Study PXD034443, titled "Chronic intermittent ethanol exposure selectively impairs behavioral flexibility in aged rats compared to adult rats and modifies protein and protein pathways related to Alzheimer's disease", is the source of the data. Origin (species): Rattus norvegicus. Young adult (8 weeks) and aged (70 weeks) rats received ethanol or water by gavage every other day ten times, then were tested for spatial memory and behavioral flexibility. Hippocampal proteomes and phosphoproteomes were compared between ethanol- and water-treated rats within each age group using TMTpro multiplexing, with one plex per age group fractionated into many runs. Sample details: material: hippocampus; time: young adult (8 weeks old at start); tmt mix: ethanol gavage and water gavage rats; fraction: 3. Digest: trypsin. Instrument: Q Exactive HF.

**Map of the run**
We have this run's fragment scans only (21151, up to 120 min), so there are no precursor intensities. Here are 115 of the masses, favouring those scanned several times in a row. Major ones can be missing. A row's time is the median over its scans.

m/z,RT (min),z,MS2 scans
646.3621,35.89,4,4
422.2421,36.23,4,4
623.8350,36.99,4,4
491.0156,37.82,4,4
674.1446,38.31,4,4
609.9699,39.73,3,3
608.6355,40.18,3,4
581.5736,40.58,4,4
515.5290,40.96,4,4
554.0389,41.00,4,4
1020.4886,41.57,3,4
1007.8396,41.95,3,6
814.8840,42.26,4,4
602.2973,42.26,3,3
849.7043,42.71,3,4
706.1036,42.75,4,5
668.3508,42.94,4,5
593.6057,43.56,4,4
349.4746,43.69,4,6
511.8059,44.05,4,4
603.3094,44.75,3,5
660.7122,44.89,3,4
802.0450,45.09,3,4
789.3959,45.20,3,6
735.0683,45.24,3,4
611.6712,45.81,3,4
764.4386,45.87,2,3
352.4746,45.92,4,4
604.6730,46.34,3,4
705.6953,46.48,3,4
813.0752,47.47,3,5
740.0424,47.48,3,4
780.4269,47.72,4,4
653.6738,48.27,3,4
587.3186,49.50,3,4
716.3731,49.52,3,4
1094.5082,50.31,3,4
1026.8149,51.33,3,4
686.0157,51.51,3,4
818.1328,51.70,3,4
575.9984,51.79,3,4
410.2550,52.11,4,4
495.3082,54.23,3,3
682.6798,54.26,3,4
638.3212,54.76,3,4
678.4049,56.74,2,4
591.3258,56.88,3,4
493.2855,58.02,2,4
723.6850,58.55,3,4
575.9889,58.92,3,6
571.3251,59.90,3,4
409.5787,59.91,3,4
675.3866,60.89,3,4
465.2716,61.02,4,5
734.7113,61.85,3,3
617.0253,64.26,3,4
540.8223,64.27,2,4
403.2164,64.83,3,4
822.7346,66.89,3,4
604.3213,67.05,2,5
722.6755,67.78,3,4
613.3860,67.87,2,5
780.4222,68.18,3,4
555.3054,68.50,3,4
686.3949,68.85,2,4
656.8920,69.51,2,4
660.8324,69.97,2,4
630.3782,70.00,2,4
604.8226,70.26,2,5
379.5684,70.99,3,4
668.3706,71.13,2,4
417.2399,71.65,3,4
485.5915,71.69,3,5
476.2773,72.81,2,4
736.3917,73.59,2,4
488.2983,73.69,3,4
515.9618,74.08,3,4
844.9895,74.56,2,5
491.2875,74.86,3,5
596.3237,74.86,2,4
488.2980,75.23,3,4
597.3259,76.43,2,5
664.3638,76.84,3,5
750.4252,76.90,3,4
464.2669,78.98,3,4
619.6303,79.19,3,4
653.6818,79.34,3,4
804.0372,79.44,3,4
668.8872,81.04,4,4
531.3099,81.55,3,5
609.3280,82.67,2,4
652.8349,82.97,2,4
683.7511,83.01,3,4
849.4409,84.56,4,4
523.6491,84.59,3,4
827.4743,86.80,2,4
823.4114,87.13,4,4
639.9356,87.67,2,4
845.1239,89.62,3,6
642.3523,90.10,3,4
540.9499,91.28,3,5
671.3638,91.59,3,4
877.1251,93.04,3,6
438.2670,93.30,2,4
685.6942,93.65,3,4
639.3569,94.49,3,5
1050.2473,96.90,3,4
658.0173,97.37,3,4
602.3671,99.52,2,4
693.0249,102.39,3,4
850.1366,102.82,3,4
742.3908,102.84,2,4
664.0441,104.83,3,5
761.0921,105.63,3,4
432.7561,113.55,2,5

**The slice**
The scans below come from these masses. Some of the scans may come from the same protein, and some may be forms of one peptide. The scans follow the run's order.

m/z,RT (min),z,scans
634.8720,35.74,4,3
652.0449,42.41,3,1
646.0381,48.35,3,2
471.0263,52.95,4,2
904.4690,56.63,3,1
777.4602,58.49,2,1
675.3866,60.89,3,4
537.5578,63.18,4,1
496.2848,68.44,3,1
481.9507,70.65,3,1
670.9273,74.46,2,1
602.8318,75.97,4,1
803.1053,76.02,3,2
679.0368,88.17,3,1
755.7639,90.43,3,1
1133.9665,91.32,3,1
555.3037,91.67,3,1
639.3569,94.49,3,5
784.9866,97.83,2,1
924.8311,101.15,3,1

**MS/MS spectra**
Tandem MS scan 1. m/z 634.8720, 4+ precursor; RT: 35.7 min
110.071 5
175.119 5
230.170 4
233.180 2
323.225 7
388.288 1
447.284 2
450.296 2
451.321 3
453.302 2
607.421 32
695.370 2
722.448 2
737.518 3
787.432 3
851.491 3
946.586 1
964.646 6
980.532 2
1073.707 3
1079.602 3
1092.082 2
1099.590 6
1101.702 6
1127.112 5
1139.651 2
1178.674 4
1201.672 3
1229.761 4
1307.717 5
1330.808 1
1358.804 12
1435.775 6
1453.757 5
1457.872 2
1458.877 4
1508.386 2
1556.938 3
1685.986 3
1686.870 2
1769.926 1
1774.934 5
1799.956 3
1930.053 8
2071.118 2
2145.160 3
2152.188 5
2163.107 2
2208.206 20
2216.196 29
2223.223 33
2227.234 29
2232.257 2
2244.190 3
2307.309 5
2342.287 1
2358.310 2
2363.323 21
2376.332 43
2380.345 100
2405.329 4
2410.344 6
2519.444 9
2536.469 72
Peak identities:
y1+: 175.119
y2+: 607.421
y3+: 722.448
y4+: 851.491
y5+: 980.532
y6+: 1079.602
y7+: 1178.674
y8+: 1307.717
y9+: 1435.775
y11+: 1686.870
y12+: 1799.956
b1+: 737.518
b3+: 964.646
b4+: 1101.702
b5+: 1229.761
b6+: 1358.804
b7+: 1457.872
b8+: 1556.938
b9+: 1685.986
b11+: 1930.053
a4+: 1073.707
a6+: 1330.808
p+: 2536.469
imm H: 110.071
Candidate peptides: {"(+304.21)-K(+304.21)LNHQEVVEEDK(+304.21)R": "high"}
Source protein: Pre-mRNA-splicing factor SYF2 (Syf2, Q4QRB2)

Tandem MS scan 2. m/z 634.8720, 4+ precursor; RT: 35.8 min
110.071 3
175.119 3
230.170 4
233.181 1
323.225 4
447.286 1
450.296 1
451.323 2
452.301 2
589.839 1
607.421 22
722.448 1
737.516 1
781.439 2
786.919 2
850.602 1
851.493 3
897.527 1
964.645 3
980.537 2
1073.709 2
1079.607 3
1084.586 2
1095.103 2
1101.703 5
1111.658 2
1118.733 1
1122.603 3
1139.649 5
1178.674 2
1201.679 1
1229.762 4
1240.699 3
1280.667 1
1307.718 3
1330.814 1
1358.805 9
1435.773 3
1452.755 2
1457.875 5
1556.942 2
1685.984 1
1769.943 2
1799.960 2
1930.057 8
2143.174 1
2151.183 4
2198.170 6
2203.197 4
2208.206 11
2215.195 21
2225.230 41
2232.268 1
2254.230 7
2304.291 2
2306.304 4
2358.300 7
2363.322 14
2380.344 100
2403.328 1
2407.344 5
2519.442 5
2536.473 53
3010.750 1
Same precursor as scan 1 and at about the same time. Recurring here: that scan's y3+, y4+, y5+, y6+, y7+, y8+, y9+ and y12+.
Peak identities:
y1+: 175.119
y2+: 607.421
y3+: 722.448
y4+: 851.493
y5+: 980.537
y6+: 1079.607
y7+: 1178.674
y7++: 589.839
y8+: 1307.718
y9+: 1435.773
y10++: 786.919
y12+: 1799.960
b1+: 737.516
b2+: 850.602
b3+: 964.645
b4+: 1101.703
b5+: 1229.762
b6+: 1358.805
b7+: 1457.875
b8+: 1556.942
b9+: 1685.984
b11+: 1930.057
a4+: 1073.709
a6+: 1330.814
p+: 2536.473
imm H: 110.071
Candidate peptides: {"(+304.21)-K(+304.21)LNHQEVVEEDK(+304.21)R": "high"}
Source protein: Pre-mRNA-splicing factor SYF2 (Syf2, Q4QRB2)

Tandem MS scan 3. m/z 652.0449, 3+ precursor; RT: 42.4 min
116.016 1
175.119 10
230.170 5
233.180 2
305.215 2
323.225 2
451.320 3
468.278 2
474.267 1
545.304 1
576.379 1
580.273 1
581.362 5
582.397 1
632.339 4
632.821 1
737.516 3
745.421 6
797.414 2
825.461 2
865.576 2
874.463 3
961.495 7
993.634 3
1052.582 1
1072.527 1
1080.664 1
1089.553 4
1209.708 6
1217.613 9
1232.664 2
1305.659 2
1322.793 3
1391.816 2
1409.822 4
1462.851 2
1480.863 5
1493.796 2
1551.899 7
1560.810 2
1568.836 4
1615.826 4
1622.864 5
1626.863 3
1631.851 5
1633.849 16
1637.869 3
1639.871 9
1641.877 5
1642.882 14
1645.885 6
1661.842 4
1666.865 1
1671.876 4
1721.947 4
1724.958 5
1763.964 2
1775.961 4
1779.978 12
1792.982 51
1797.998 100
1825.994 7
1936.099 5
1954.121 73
Peak identities:
y1+: 175.119
y4+: 474.267
y5+: 545.304
y6+: 632.339
y7+: 745.421
y8+: 874.463
y9+: 961.495
y10+: 1089.553
y11+: 1217.613
b1+: 737.516
b2+: 865.576
b3+: 993.634
b4+: 1080.664
b5+: 1209.708
b6+: 1322.793
b7+: 1409.822
b8+: 1480.863
b9+: 1551.899
y10-NH3+: 1072.527
b7-H2O+: 1391.816
b8-H2O+: 1462.851
p+: 1954.121
intact tag: 305.215
Candidate peptides: {"(+304.21)-K(+304.21)QQSEISAAVER": "high"}
Source protein: Proline-rich coiled-coil 2C (Prrc2c, A0ABK0LXS5)

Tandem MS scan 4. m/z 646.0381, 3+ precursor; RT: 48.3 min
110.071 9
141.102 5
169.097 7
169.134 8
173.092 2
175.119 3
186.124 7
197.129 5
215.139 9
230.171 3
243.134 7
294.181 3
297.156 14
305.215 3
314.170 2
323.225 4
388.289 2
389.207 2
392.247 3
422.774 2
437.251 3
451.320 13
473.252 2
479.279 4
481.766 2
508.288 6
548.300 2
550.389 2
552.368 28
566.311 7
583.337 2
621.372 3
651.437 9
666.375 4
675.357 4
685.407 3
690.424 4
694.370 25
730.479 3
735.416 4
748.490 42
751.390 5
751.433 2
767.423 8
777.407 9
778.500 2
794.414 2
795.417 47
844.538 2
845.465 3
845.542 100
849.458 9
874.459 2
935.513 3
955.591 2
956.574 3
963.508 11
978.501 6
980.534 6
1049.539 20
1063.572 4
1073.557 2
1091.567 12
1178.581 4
Peak identities:
y1+: 451.320
y2+: 552.368
y3+: 651.437
y4+: 748.490
y5+: 845.542
b1+: 392.247
b2+: 479.279
b3+: 566.311
b4+: 694.370
b5+: 795.417
b7+: 963.508
b8+: 1091.567
y4-H2O+: 730.479
y6-H2O+: 955.591
y6-NH3+: 956.574
b3-H2O+: 548.300
b5-H2O+: 777.407
b6-H2O+: 874.459
b8-H2O+: 1073.557
a4+: 666.375
a5+: 767.423
a7+: 935.513
a8+: 1063.572
int. PA-CO: 141.102
int. PA: 169.097
int. PV-CO: 169.134
int. PV: 197.129
int. PPV: 294.181
int. PAQ: 297.156
intact tag: 305.215
Candidate peptides: {"(+304.21)-SSSQTPAQPPVTK(+304.21)": "high"}
Source protein: Proline-rich coiled-coil 2C (Prrc2c, A0ABK0LXS5)

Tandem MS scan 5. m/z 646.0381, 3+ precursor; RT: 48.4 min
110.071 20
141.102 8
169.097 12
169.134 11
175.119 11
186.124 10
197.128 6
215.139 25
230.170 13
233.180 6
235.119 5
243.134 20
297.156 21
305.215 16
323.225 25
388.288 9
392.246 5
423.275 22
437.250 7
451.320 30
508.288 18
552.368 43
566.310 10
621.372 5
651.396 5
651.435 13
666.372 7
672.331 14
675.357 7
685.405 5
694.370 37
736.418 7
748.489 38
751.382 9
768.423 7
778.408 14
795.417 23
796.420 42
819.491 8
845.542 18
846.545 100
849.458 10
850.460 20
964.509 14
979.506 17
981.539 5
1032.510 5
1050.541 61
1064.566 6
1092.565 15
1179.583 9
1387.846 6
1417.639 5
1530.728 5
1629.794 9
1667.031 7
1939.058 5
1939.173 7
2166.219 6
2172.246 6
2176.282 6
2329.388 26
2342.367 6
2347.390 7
The same precursor as scan 4 and at about the same time. The peaks in common include that scan's b3+, b4+, b5+, y1+, y2+, y3+, y4+ and y5+.
Peak identities:
y1+: 451.320
y2+: 552.368
y3+: 651.435
y4+: 748.489
y5+: 845.542
y5++: 423.275
b1+: 392.246
b3+: 566.310
b4+: 694.370
b5+: 795.417
a4+: 666.372
int. PAQ: 297.156
intact tag: 305.215
Candidate peptides: {"(+304.21)-SSSQTPAQPPVTK(+304.21)": "high"}
Source protein: Proline-rich coiled-coil 2C (Prrc2c, A0ABK0LXS5)

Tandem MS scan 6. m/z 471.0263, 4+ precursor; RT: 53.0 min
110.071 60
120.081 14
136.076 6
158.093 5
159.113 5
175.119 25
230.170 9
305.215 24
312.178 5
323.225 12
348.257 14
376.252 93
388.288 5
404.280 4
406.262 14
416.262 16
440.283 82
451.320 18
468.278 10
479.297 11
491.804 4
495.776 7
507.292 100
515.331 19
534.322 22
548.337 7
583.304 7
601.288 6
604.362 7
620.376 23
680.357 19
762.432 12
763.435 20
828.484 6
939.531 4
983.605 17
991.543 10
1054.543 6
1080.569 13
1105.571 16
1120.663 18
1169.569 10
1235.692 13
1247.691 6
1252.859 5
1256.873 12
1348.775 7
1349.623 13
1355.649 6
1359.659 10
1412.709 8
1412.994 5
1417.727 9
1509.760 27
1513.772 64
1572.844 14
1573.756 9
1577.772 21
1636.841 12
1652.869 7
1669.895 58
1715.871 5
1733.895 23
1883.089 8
Peak identities: none
Candidate peptides: unassigned

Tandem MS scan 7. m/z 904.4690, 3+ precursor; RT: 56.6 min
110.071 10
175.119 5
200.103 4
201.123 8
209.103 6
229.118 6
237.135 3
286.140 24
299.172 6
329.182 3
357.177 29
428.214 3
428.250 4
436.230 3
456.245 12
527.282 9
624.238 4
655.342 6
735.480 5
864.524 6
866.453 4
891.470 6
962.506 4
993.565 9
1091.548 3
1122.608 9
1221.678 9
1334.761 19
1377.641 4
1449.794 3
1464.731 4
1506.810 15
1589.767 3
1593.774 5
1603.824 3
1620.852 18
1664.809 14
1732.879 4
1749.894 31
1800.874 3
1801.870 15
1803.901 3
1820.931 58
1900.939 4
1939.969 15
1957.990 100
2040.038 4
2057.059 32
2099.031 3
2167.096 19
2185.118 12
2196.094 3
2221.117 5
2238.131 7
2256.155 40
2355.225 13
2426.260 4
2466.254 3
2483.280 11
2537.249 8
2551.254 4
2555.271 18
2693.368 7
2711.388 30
Peak identities:
y1+: 175.119
y3+: 735.480
y4+: 864.524
y5+: 993.565
y6+: 1122.608
y7+: 1221.678
y8+: 1334.761
y9+: 1449.794
y10+: 1506.810
y11+: 1620.852
y12+: 1749.894
y13+: 1820.931
y14+: 1957.990
y15+: 2057.059
y16+: 2185.118
y17+: 2256.155
y18+: 2355.225
y19+: 2426.260
y20+: 2483.280
b2+: 229.118
b3+: 286.140
b4+: 357.177
b5+: 456.245
b6+: 527.282
b7+: 655.342
b9+: 891.470
b10+: 962.506
b11+: 1091.548
b14+: 1377.641
y11-NH3+: 1603.824
y12-NH3+: 1732.879
y12-H2O++: 866.453
y13-NH3+: 1803.901
y14-H2O+: 1939.969
y15-NH3+: 2040.038
y16-H2O+: 2167.096
y17-H2O+: 2238.131
y20-NH3+: 2466.254
a2+: 201.123
a4+: 329.182
a5+: 428.250
p+: 2711.388
int. AQ: 200.103
int. HA: 209.103
int. VH: 237.135
int. VAQ: 299.172
int. AQVH: 436.230
imm H: 110.071
Candidate peptides: {"DLGAVAQVHAENGDIVEEEQK(+304.21)R": "high"}
Source protein: Dihydropyrimidinase-related protein 4 (Dpysl4, Q62951)

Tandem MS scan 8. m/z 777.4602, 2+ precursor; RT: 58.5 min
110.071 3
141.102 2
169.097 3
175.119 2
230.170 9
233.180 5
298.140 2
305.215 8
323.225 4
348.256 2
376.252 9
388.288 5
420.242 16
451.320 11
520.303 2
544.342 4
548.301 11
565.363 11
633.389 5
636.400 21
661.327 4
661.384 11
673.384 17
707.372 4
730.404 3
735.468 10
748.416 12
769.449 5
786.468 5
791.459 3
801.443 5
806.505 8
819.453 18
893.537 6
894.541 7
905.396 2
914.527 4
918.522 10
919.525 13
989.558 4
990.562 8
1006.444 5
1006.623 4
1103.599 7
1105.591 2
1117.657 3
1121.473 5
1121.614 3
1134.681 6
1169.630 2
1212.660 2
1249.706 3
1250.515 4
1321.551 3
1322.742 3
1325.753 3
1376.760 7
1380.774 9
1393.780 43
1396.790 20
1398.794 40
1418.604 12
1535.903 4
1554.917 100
Peak identities:
y1+: 451.320
y2+: 565.363
y3+: 636.400
y4+: 735.468
y5+: 806.505
y6+: 893.537
y7+: 1006.623
y8+: 1134.681
b1+: 420.242
b2+: 548.301
b3+: 661.384
b4+: 748.416
b5+: 819.453
b6+: 918.522
b7+: 989.558
b8+: 1103.599
y8-NH3+: 1117.657
b4-H2O+: 730.404
b5-H2O+: 801.443
a2+: 520.303
a3+: 633.389
a5+: 791.459
intact tag: 305.215
y6+ isotope: 894.541
Candidate peptides: {"(+304.21)-DQLSAVANK(+304.21)": "high"}
Source protein: COMM domain containing 9 (Commd9, Q3MIE7)

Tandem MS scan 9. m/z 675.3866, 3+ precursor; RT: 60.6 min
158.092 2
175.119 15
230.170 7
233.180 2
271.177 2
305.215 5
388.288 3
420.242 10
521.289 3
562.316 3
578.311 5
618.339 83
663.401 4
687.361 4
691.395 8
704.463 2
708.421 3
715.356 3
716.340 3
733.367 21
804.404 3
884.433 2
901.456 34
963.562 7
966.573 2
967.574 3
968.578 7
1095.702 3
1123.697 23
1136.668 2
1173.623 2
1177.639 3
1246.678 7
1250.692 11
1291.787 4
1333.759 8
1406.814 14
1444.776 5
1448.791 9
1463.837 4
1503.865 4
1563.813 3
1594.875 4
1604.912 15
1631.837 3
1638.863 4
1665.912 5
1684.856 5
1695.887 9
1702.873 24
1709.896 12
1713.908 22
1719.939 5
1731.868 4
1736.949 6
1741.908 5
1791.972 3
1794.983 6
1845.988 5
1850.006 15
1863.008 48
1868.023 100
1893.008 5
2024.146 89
Peak identities:
y1+: 175.119
y6+: 618.339
y7+: 733.367
y8+: 804.404
y9+: 901.456
y10+: 1333.759
y12+: 1503.865
y13+: 1604.912
b1+: 420.242
b2+: 521.289
b3+: 578.311
b4+: 691.395
b5+: 1123.697
b7+: 1291.787
b8+: 1406.814
b9+: 1463.837
b10+: 1594.875
b11+: 1665.912
b12+: 1736.949
y1-NH3+: 158.092
y2-NH3+: 271.177
y7-NH3+: 716.340
y9-NH3+: 884.433
b12-NH3+: 1719.939
a4+: 663.401
a5+: 1095.702
p+: 2024.146
int. TGIK(+304.21): 704.463
intact tag: 305.215
Candidate peptides: {"(+304.21)-DTGIK(+304.21)PAN(+0.98)GMAAIR": "high"}
Source protein: Solute carrier family 15 member 2 (Slc15a2, Q63424)

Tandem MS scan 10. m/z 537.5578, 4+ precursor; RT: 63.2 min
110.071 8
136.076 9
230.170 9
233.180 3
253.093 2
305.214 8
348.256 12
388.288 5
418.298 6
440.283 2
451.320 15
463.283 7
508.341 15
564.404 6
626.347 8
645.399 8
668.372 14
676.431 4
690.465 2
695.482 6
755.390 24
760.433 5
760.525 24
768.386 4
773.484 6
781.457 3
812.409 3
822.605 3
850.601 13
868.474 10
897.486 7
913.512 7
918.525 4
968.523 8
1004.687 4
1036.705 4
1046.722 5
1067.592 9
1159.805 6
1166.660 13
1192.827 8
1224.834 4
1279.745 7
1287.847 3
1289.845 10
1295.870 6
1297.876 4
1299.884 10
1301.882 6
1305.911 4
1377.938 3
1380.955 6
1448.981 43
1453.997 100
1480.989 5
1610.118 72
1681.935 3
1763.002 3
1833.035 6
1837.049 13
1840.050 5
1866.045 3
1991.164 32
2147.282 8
Peak identities:
y1+: 451.320
y2+: 508.341
y3+: 645.399
y4+: 760.433
y5+: 897.486
y6+: 968.523
y7+: 1067.592
y8+: 1166.660
y9+: 1279.745
b2+: 463.283
b3+: 626.347
b4+: 755.390
b5+: 868.474
a1+: 348.256
imm H: 110.071
imm Y: 136.076
intact tag: 305.214
Candidate peptides: {"(+304.21)-ASYELIVVAHDHGK(+304.21)": "high"}
Source protein: Protocadherin-19 (Pcdh19, A0A0G2K8I5)

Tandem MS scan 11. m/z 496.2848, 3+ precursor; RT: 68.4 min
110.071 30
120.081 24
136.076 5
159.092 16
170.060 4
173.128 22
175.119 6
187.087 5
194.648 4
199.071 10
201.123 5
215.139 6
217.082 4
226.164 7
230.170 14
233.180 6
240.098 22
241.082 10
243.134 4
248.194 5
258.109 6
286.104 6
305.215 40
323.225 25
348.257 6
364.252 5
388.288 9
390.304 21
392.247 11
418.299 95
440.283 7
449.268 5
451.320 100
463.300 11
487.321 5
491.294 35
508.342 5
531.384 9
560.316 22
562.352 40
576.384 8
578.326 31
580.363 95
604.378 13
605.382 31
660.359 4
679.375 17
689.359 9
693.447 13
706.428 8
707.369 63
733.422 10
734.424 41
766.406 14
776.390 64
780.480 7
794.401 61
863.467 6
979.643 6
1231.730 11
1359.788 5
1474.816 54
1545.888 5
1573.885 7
Peak identities:
y1+: 451.320
y1++: 226.164
y2+: 580.363
y3+: 693.447
y4+: 780.480
b1+: 491.294
b2+: 578.326
b3+: 707.369
b4+: 794.401
y2-H2O+: 562.352
b2-H2O+: 560.316
b3-H2O+: 689.359
b4-H2O+: 776.390
a1+: 463.300
a3+: 679.375
a4+: 766.406
int. SL-CO: 173.128
int. SE-H2O: 199.071
int. SL: 201.123
int. LE-CO: 215.139
int. SE: 217.082
int. LE: 243.134
imm W: 159.092
intact tag: 305.215
Candidate peptides: {"(+304.21)-WSESLEK(+304.21)": "high"}
Source protein: Regulator of G-protein signaling 3 (Rgs3, P49797)

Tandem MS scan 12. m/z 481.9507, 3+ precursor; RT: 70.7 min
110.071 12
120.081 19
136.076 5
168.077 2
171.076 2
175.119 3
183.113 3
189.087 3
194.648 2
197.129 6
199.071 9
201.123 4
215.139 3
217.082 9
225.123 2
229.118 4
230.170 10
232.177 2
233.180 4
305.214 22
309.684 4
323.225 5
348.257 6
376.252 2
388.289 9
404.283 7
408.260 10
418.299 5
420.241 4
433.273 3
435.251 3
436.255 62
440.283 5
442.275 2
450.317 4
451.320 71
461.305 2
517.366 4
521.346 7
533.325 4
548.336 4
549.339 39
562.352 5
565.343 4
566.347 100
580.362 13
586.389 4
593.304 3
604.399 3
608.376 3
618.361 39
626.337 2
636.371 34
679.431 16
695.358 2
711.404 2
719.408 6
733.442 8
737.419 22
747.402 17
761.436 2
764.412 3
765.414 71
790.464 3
Peak identities:
y1+: 451.320
y2+: 566.347
y3+: 679.431
b1+: 436.255
b2+: 549.339
b3+: 636.371
b4+: 765.414
y2-H2O+: 548.336
y4-H2O+: 790.464
b3-H2O+: 618.361
b4-H2O+: 747.402
a1+: 408.260
a2+: 521.346
a3+: 608.376
a4+: 737.419
int. IS-H2O: 183.113
int. SE-CO: 189.087
int. SE-H2O: 199.071
int. IS: 201.123
int. SE: 217.082
int. ID: 229.118
intact tag: 305.214
Candidate peptides: {"(+304.21)-MISEIDK(+304.21)": "high"}
Source protein: Centrin 2 (Cetn2, G3V9W0)

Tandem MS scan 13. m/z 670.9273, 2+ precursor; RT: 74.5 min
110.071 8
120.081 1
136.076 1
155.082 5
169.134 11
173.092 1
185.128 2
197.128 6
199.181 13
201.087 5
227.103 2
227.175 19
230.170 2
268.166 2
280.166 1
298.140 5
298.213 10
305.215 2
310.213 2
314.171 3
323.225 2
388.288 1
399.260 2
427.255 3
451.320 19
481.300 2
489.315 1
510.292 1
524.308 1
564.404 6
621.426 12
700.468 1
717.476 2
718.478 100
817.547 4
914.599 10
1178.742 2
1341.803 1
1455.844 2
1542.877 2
Peak identities:
y1+: 451.320
y2+: 564.404
y3+: 621.426
y4+: 718.478
y5+: 817.547
y6+: 914.599
b2+: 227.175
b3+: 298.213
b4+: 427.255
b5+: 524.308
y4-H2O+: 700.468
a2+: 199.181
a4+: 399.260
int. PG: 155.082
int. PV-CO: 169.134
int. AE-CO: 173.092
int. LA: 185.128
int. PV: 197.128
int. AE: 201.087
int. EP: 227.103
int. PGI: 268.166
int. AEP: 298.140
int. LAE: 314.171
intact tag: 305.215
Candidate peptides: {"LLAEPVPGIK(+304.21)": "high"}
Source protein: Ubiquitin-conjugating enzyme E2 N (Ube2n, Q9EQX9)

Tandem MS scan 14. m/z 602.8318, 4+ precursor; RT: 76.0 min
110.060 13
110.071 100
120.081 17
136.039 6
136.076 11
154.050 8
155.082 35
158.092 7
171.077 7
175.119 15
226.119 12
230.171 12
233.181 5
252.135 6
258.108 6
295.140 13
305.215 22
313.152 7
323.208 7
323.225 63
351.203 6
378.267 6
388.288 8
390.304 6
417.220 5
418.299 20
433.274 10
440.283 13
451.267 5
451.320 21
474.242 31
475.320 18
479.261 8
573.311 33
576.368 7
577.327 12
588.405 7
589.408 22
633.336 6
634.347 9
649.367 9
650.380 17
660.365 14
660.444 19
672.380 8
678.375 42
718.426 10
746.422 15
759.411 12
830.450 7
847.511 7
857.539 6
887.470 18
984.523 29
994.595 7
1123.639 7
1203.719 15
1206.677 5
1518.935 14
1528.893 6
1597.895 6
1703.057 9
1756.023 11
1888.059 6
Peak identities:
y1+: 175.119
y5+: 417.220
y6+: 474.242
y7+: 573.311
y8+: 672.380
y9+: 759.411
y10+: 830.450
y11+: 887.470
y12+: 984.523
b1+: 433.274
b3+: 577.327
b4+: 678.375
y1-NH3+: 158.092
b4-H2O+: 660.365
a4+: 650.380
int. GAP: 226.119
int. PPG: 252.135
int. PGAS: 313.152
int. PPGV: 351.203
int. PPGVGA: 479.261
intact tag: 305.215
Candidate peptides: {"(+304.21)-QSGTPPGVGAPGIPGASVVGGAGGR picked at isotope +1": "high"}
Source protein: RAB11-binding protein RELCH (Relch, A0A8I5ZRA1)

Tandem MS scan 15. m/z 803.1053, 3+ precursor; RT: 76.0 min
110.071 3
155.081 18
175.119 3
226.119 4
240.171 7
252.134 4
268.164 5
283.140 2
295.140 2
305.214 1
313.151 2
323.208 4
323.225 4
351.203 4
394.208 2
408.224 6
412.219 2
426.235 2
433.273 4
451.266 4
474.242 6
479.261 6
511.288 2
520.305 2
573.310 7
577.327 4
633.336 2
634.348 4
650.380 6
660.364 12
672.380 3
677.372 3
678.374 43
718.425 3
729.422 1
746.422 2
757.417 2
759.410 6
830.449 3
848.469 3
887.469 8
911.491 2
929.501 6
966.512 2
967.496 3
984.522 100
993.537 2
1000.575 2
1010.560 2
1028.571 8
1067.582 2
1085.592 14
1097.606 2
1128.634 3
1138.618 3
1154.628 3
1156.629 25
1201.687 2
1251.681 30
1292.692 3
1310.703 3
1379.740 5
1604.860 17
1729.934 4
Peak identities:
y1+: 175.119
y6+: 474.242
y7+: 573.310
y8+: 672.380
y9+: 759.410
y10+: 830.449
y11+: 887.469
y12+: 984.522
y13+: 1097.606
y14+: 1154.628
y15+: 1251.681
y17+: 1379.740
y21+: 1729.934
b1+: 433.273
b2+: 520.305
b3+: 577.327
b4+: 678.374
b7+: 929.501
b8+: 1028.571
b9+: 1085.592
b10+: 1156.629
b12+: 1310.703
y12-H2O+: 966.512
y12-NH3+: 967.496
b4-H2O+: 660.364
b5-H2O+: 757.417
b7-H2O+: 911.491
b8-H2O+: 1010.560
b9-H2O+: 1067.582
b10-H2O+: 1138.618
b12-H2O+: 1292.692
a4+: 650.380
a8+: 1000.575
a10+: 1128.634
int. PG: 155.081
int. GAP: 226.119
int. PPG: 252.134
int. PGI: 268.164
int. GAPG: 283.140
int. PGAS: 313.151
int. PPGV: 351.203
int. PPGVG: 408.224
int. PGASV: 412.219
int. PPGVGA: 479.261
int. PGASVV: 511.288
intact tag: 305.214
Candidate peptides: {"(+304.21)-QSGTPPGVGAPGIPGASVVGGAGGR": "high"}
Source protein: RAB11-binding protein RELCH (Relch, A0A8I5ZRA1)

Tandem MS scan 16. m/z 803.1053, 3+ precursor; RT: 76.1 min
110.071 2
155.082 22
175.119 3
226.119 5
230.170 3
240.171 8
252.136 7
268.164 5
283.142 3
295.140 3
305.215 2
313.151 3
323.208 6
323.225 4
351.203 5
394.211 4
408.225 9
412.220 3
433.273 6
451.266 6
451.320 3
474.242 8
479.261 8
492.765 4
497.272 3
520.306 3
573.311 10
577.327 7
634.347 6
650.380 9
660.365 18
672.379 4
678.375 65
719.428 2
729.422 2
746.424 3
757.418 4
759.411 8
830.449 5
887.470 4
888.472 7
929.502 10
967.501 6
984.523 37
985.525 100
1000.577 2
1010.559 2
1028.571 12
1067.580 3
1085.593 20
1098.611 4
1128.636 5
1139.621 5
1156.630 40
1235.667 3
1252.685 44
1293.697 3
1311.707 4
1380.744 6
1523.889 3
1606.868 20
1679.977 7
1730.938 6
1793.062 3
The same precursor as scan 15 and at about the same time. The peaks in common include scan 15's y1+, y6+, y7+, y8+, y9+, y10+, y11+ and y12+.
Peak identities:
y1+: 175.119
y6+: 474.242
y7+: 573.311
y8+: 672.379
y9+: 759.411
y10+: 830.449
y11+: 887.470
y12+: 984.523
y12++: 492.765
b1+: 433.273
b2+: 520.306
b3+: 577.327
b4+: 678.375
b7+: 929.502
b8+: 1028.571
b9+: 1085.593
b10+: 1156.630
y12-NH3+: 967.501
b4-H2O+: 660.365
b5-H2O+: 757.418
b8-H2O+: 1010.559
b9-H2O+: 1067.580
b11-H2O+: 1235.667
a4+: 650.380
a8+: 1000.577
a10+: 1128.636
int. PG: 155.082
int. GAP: 226.119
int. PPG: 252.136
int. PGI: 268.164
int. GAPG: 283.142
int. PGAS: 313.151
int. PPGV: 351.203
int. PPGVG: 408.225
int. PGASV: 412.220
int. PPGVGA: 479.261
intact tag: 305.215
Candidate peptides: {"(+304.21)-QSGTPPGVGAPGIPGASVVGGAGGR": "high"}
Source protein: RAB11-binding protein RELCH (Relch, A0A8I5ZRA1)

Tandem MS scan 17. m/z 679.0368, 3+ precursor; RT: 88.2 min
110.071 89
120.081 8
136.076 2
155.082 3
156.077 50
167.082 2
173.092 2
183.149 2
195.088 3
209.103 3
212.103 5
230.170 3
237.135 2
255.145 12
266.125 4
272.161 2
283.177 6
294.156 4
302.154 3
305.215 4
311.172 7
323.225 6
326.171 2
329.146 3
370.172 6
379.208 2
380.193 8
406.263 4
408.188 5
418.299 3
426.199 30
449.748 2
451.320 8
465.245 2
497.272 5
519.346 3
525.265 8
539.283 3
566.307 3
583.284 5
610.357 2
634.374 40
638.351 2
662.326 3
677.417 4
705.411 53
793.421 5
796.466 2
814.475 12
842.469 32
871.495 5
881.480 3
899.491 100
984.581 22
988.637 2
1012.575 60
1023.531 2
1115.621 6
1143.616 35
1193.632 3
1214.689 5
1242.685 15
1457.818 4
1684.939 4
Peak identities:
y1+: 156.077
y2+: 255.145
y3+: 370.172
y6+: 583.284
y8+: 793.421
y10+: 1023.531
y12+: 1193.632
b1+: 406.263
b2+: 519.346
b3+: 634.374
b4+: 705.411
b5+: 842.469
b6+: 899.491
b7+: 1012.575
b8+: 1143.616
b9+: 1242.685
y2-H2O+: 237.135
y7-H2O+: 662.326
b6-H2O+: 881.480
a4+: 677.417
a5+: 814.475
a6+: 871.495
a7+: 984.581
a8+: 1115.621
a9+: 1214.689
int. PG: 155.082
int. HG: 195.088
int. AH: 209.103
int. PGG: 212.103
int. AHG: 266.125
int. GLM: 302.154
int. PGGV: 311.172
int. GGVD: 329.146
int. AHGL: 379.208
int. PGGVD: 426.199
int. PGGVDV: 525.265
imm H: 110.071
intact tag: 305.215
Candidate peptides: {"(+304.21)-TIDAHGLMVLPGGVDVH": "high"}
Source protein: Dihydropyrimidinase-related protein 4 (Dpysl4, Q62951)

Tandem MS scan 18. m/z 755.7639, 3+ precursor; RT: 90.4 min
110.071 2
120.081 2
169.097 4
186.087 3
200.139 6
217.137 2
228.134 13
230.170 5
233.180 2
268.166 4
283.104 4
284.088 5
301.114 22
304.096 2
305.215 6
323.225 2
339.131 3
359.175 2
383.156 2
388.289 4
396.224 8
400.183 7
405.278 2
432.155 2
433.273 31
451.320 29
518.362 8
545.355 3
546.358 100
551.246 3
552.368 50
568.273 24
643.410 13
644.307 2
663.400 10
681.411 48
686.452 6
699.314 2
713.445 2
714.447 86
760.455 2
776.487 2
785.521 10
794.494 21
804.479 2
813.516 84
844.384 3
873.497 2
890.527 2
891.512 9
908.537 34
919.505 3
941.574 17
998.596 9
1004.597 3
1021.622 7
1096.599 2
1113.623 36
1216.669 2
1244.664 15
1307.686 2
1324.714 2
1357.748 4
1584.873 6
Peak identities:
y1+: 451.320
y2+: 552.368
y3+: 681.411
y4+: 794.494
y5+: 908.537
y6+: 1021.622
y9+: 1324.714
b1+: 433.273
b2+: 546.358
b3+: 643.410
b4+: 714.447
b5+: 813.516
b6+: 941.574
b7+: 998.596
b8+: 1113.623
b9+: 1244.664
b10+: 1357.748
b12+: 1584.873
y3-H2O+: 663.400
y4-H2O+: 776.487
y5-H2O+: 890.527
y5-NH3+: 891.512
y6-NH3+: 1004.597
y9-NH3+: 1307.686
b8-NH3+: 1096.599
a1+: 405.278
a2+: 518.362
a4+: 686.452
a5+: 785.521
a9+: 1216.669
int. PA: 169.097
int. QG: 186.087
int. VQ-CO: 200.139
int. VQ: 228.134
int. PAV: 268.166
int. QGN(+0.98): 301.114
int. GN(+0.98)M: 304.096
int. MIN: 359.175
int. PAVQ: 396.224
int. VQGN(+0.98): 400.183
int. QGN(+0.98)M: 432.155
int. PAVQGN(+0.98): 568.273
intact tag: 305.215
Candidate peptides: {"(+304.21)-QIPAVQGN(+0.98)MINLETK(+304.21)": "high"}
Source protein: Solute carrier family 15 member 2 (Slc15a2, Q63424)

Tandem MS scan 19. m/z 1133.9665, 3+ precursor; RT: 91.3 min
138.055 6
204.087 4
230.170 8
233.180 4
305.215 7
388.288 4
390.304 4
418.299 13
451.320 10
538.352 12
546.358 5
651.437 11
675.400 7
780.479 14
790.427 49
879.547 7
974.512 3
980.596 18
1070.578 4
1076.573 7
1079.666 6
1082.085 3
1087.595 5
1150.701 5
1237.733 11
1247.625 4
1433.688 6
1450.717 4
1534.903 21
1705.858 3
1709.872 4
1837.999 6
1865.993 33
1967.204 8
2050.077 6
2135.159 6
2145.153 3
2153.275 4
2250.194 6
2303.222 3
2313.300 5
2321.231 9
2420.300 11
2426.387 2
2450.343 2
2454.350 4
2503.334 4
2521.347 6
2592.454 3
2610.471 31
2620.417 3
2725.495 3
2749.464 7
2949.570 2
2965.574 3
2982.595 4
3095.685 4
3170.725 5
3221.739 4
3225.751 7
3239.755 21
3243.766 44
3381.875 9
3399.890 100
Peak identities:
y1+: 451.320
y2+: 538.352
y3+: 651.437
y4+: 780.479
y5+: 879.547
y6+: 980.596
y7+: 1079.666
y8+: 1150.701
y9+: 1237.733
y12+: 1534.903
y13+: 1967.204
y15+: 2153.275
y16+: 2313.300
y17+: 2426.387
y19+: 2610.471
y20+: 2725.495
y22+: 2982.595
b1+: 418.299
b2+: 546.358
b3+: 675.400
b4+: 790.427
b6+: 974.512
b7+: 1087.595
b8+: 1247.625
b10+: 1433.688
b11+: 1865.993
b13+: 2050.077
b14++: 1082.085
b15+: 2250.194
b16+: 2321.231
b17+: 2420.300
b18+: 2521.347
b19+: 2620.417
b20+: 2749.464
b22+: 2949.570
y19-H2O+: 2592.454
y22-NH3+: 2965.574
b7-NH3+: 1070.578
b14-H2O+: 2145.153
b16-H2O+: 2303.222
b18-H2O+: 2503.334
a1+: 390.304
a11+: 1837.999
p+: 3399.890
intact tag: 305.215
Candidate peptides: {"(+304.21)-IQEDPSLC(+57.02)GEK(+304.21)PSISAVTVELSK(+304.21)": "high"}
Source protein: COMM domain containing 9 (Commd9, Q3MIE7)

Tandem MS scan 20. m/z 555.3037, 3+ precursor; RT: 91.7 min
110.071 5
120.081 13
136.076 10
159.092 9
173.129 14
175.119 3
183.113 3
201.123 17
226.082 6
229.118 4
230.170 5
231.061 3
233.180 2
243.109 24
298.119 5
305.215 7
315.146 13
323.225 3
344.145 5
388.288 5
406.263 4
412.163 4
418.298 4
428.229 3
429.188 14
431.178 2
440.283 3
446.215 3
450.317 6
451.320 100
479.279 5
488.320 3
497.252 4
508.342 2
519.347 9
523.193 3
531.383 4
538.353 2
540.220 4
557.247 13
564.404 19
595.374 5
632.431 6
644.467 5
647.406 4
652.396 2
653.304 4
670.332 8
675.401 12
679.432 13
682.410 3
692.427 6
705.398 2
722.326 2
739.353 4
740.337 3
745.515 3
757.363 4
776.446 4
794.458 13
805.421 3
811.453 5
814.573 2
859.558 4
Peak identities: none
Candidate peptides: no peptide assigned

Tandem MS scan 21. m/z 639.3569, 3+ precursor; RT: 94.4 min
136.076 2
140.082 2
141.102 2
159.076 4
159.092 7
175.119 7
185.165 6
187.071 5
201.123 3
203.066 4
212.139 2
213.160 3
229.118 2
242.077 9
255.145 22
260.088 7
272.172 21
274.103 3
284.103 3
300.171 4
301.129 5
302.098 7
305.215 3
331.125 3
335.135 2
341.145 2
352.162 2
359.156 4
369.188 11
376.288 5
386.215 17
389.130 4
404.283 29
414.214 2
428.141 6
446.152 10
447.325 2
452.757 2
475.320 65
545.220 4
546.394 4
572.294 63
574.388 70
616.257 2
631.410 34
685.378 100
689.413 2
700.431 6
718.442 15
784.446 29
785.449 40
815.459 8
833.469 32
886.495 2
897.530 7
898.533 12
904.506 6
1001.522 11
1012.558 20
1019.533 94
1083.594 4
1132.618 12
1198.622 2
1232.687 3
Peak identities:
y1+: 175.119
y2+: 272.172
y3+: 386.215
y4+: 572.294
y5+: 685.378
y6+: 784.446
y7+: 897.530
y8+: 1012.558
y9+: 1083.594
y10+: 1198.622
b1+: 404.283
b2+: 475.320
b3+: 574.388
b4+: 631.410
b5+: 718.442
b6+: 833.469
b7+: 904.506
b8+: 1019.533
b9+: 1132.618
y2-NH3+: 255.145
y3-NH3+: 369.188
b5-H2O+: 700.431
b6-H2O+: 815.459
b7-H2O+: 886.495
b8-H2O+: 1001.522
a1+: 376.288
a2+: 447.325
a3+: 546.394
int. DA-CO: 159.076
int. LV-CO: 185.165
int. DA: 187.071
int. DL-CO: 201.123
int. SD: 203.066
int. LV: 213.160
int. DL: 229.118
int. GSD-H2O: 242.077
int. GSD: 260.088
int. SDA: 274.103
int. IW: 300.171
int. WN: 301.129
int. DAD: 302.098
int. GSDA: 331.125
int. VGSD: 359.156
int. SDAD: 389.130
int. IWN: 414.214
imm W: 159.092
intact tag: 305.215
Candidate peptides: {"(+304.21)-VAVGSDADLVIWNPR": "high"}
Source protein: Dihydropyrimidinase-related protein 4 (Dpysl4, Q62951)

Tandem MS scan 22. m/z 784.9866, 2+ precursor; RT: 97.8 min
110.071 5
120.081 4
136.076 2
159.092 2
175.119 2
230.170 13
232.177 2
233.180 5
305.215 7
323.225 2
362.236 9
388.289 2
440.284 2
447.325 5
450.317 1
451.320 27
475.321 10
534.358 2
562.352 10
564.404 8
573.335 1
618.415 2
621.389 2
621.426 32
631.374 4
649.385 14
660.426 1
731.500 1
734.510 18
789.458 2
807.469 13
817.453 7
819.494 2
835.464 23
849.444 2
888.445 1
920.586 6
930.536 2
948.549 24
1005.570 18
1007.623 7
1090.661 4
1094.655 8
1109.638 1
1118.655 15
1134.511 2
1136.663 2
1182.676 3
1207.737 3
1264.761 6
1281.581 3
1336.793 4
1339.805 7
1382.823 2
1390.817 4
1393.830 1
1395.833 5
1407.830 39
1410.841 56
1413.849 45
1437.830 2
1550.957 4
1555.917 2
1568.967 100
Peak identities:
y1+: 451.320
y2+: 564.404
y3+: 621.426
y4+: 734.510
y5+: 920.586
y6+: 1007.623
y7+: 1094.655
y8+: 1207.737
b1+: 362.236
b2+: 475.321
b3+: 562.352
b4+: 649.385
b5+: 835.464
b6+: 948.549
b7+: 1005.570
b8+: 1118.655
b4-H2O+: 631.374
b5-H2O+: 817.453
b6-H2O+: 930.536
a2+: 447.325
a3+: 534.358
a4+: 621.389
a5+: 807.469
a8+: 1090.661
p+: 1568.967
imm W: 159.092
intact tag: 305.215
Candidate peptides: {"(+304.21)-GLSSWLGLK(+304.21)": "high"}
Source protein: Synapse-associated protein 1 (Syap1, A6K2N4)

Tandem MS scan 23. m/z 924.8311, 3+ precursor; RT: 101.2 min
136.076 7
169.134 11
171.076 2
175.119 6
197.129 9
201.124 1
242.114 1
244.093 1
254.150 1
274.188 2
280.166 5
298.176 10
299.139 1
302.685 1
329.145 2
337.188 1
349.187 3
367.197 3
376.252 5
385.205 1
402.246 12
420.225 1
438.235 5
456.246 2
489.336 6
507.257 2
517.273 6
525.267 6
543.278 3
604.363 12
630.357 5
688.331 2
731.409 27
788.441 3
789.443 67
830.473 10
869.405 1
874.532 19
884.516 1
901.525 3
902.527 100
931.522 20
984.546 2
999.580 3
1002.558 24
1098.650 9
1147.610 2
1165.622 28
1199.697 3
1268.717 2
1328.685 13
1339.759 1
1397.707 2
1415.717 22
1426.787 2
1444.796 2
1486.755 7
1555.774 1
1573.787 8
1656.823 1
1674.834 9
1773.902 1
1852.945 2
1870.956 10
Peak identities:
y1+: 175.119
y2+: 274.188
y3+: 402.246
y4+: 517.273
y5+: 630.357
y6+: 731.409
y7+: 830.473
y8+: 931.522
y9+: 1002.558
y10+: 1165.622
y11+: 1328.685
y12+: 1415.717
y13+: 1486.755
y14+: 1573.787
y15+: 1674.834
y16+: 1773.902
y17+: 1870.956
b1+: 376.252
b2+: 489.336
b3+: 604.363
b5+: 789.443
b6+: 902.527
b7+: 999.580
b8+: 1098.650
b9+: 1199.697
b12+: 1444.796
y9-H2O+: 984.546
y10-H2O+: 1147.610
y12-H2O+: 1397.707
y14-H2O+: 1555.774
y15-H2O+: 1656.823
y17-H2O+: 1852.945
b6-H2O+: 884.516
b10-H2O+: 1268.717
b11-H2O+: 1339.759
b12-H2O+: 1426.787
a6+: 874.532
int. PV-CO: 169.134
int. PV: 197.129
int. VT: 201.124
int. DQ: 244.093
int. PVT-H2O: 280.166
int. PVT: 298.176
int. PVTS: 385.205
int. LDQV: 456.246
int. PVTSAS: 543.278
imm Y: 136.076
Candidate peptides: {"(+304.21)-ALDQGIPVTSASYYATVTLDQVR": "high"}
Source protein: Queuosine 5'-phosphate N-glycosylase/hydrolase (Qng1, A6KAK3)

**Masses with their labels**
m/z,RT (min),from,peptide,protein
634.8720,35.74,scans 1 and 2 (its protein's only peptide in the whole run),(+304.21)-K(+304.21)LNHQEVVEEDK(+304.21)R,Syf2 (rests on one peptide)
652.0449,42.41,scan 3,(+304.21)-K(+304.21)QQSEISAAVER,Prrc2c
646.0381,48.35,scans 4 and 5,(+304.21)-SSSQTPAQPPVTK(+304.21),Prrc2c
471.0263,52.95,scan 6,no label,-
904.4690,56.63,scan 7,DLGAVAQVHAENGDIVEEEQK(+304.21)R,Dpysl4
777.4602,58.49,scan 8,(+304.21)-DQLSAVANK(+304.21),Commd9
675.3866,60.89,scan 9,(+304.21)-DTGIK(+304.21)PAN(+0.98)GMAAIR,Slc15a2
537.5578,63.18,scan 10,(+304.21)-ASYELIVVAHDHGK(+304.21),Pcdh19
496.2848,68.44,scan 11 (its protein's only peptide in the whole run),(+304.21)-WSESLEK(+304.21),Rgs3 (rests on one peptide)
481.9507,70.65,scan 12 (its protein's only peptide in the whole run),(+304.21)-MISEIDK(+304.21),Cetn2 (rests on one peptide)
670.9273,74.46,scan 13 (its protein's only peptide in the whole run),LLAEPVPGIK(+304.21),Ube2n (rests on one peptide)
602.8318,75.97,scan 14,(+304.21)-QSGTPPGVGAPGIPGASVVGGAGGR picked at isotope +1,Relch
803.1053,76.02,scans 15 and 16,(+304.21)-QSGTPPGVGAPGIPGASVVGGAGGR,Relch
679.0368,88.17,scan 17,(+304.21)-TIDAHGLMVLPGGVDVH,Dpysl4
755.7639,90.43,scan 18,(+304.21)-QIPAVQGN(+0.98)MINLETK(+304.21),Slc15a2
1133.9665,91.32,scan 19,(+304.21)-IQEDPSLC(+57.02)GEK(+304.21)PSISAVTVELSK(+304.21),Commd9
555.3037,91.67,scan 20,no label,-
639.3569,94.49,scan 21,(+304.21)-VAVGSDADLVIWNPR,Dpysl4
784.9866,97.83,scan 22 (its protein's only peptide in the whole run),(+304.21)-GLSSWLGLK(+304.21),Syap1 (rests on one peptide)
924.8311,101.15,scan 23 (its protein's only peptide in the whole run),(+304.21)-ALDQGIPVTSASYYATVTLDQVR,Qng1 (rests on one peptide)

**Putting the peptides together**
- Scans 3, 4 and 5: 2 peptides of Proline-rich coiled-coil 2C (Prrc2c, A0ABK0LXS5). These scans cover residues 374-386 and 449-460 of its 2864 residues.
- Scans 7, 17 and 21: 3 peptides of Dihydropyrimidinase-related protein 4 (Dpysl4, Q62951). These scans cover residues 49-65, 182-203 and 393-407 of its 564 residues.
- Scans 8 and 19: 2 peptides of COMM domain containing 9 (Commd9, Q3MIE7). These scans cover residues 166-188 and 203-211 of its 211 residues.
- Scans 9 and 18: 2 peptides of Solute carrier family 15 member 2 (Slc15a2, Q63424). These scans cover residues 505-518 and 711-725 of its 729 residues.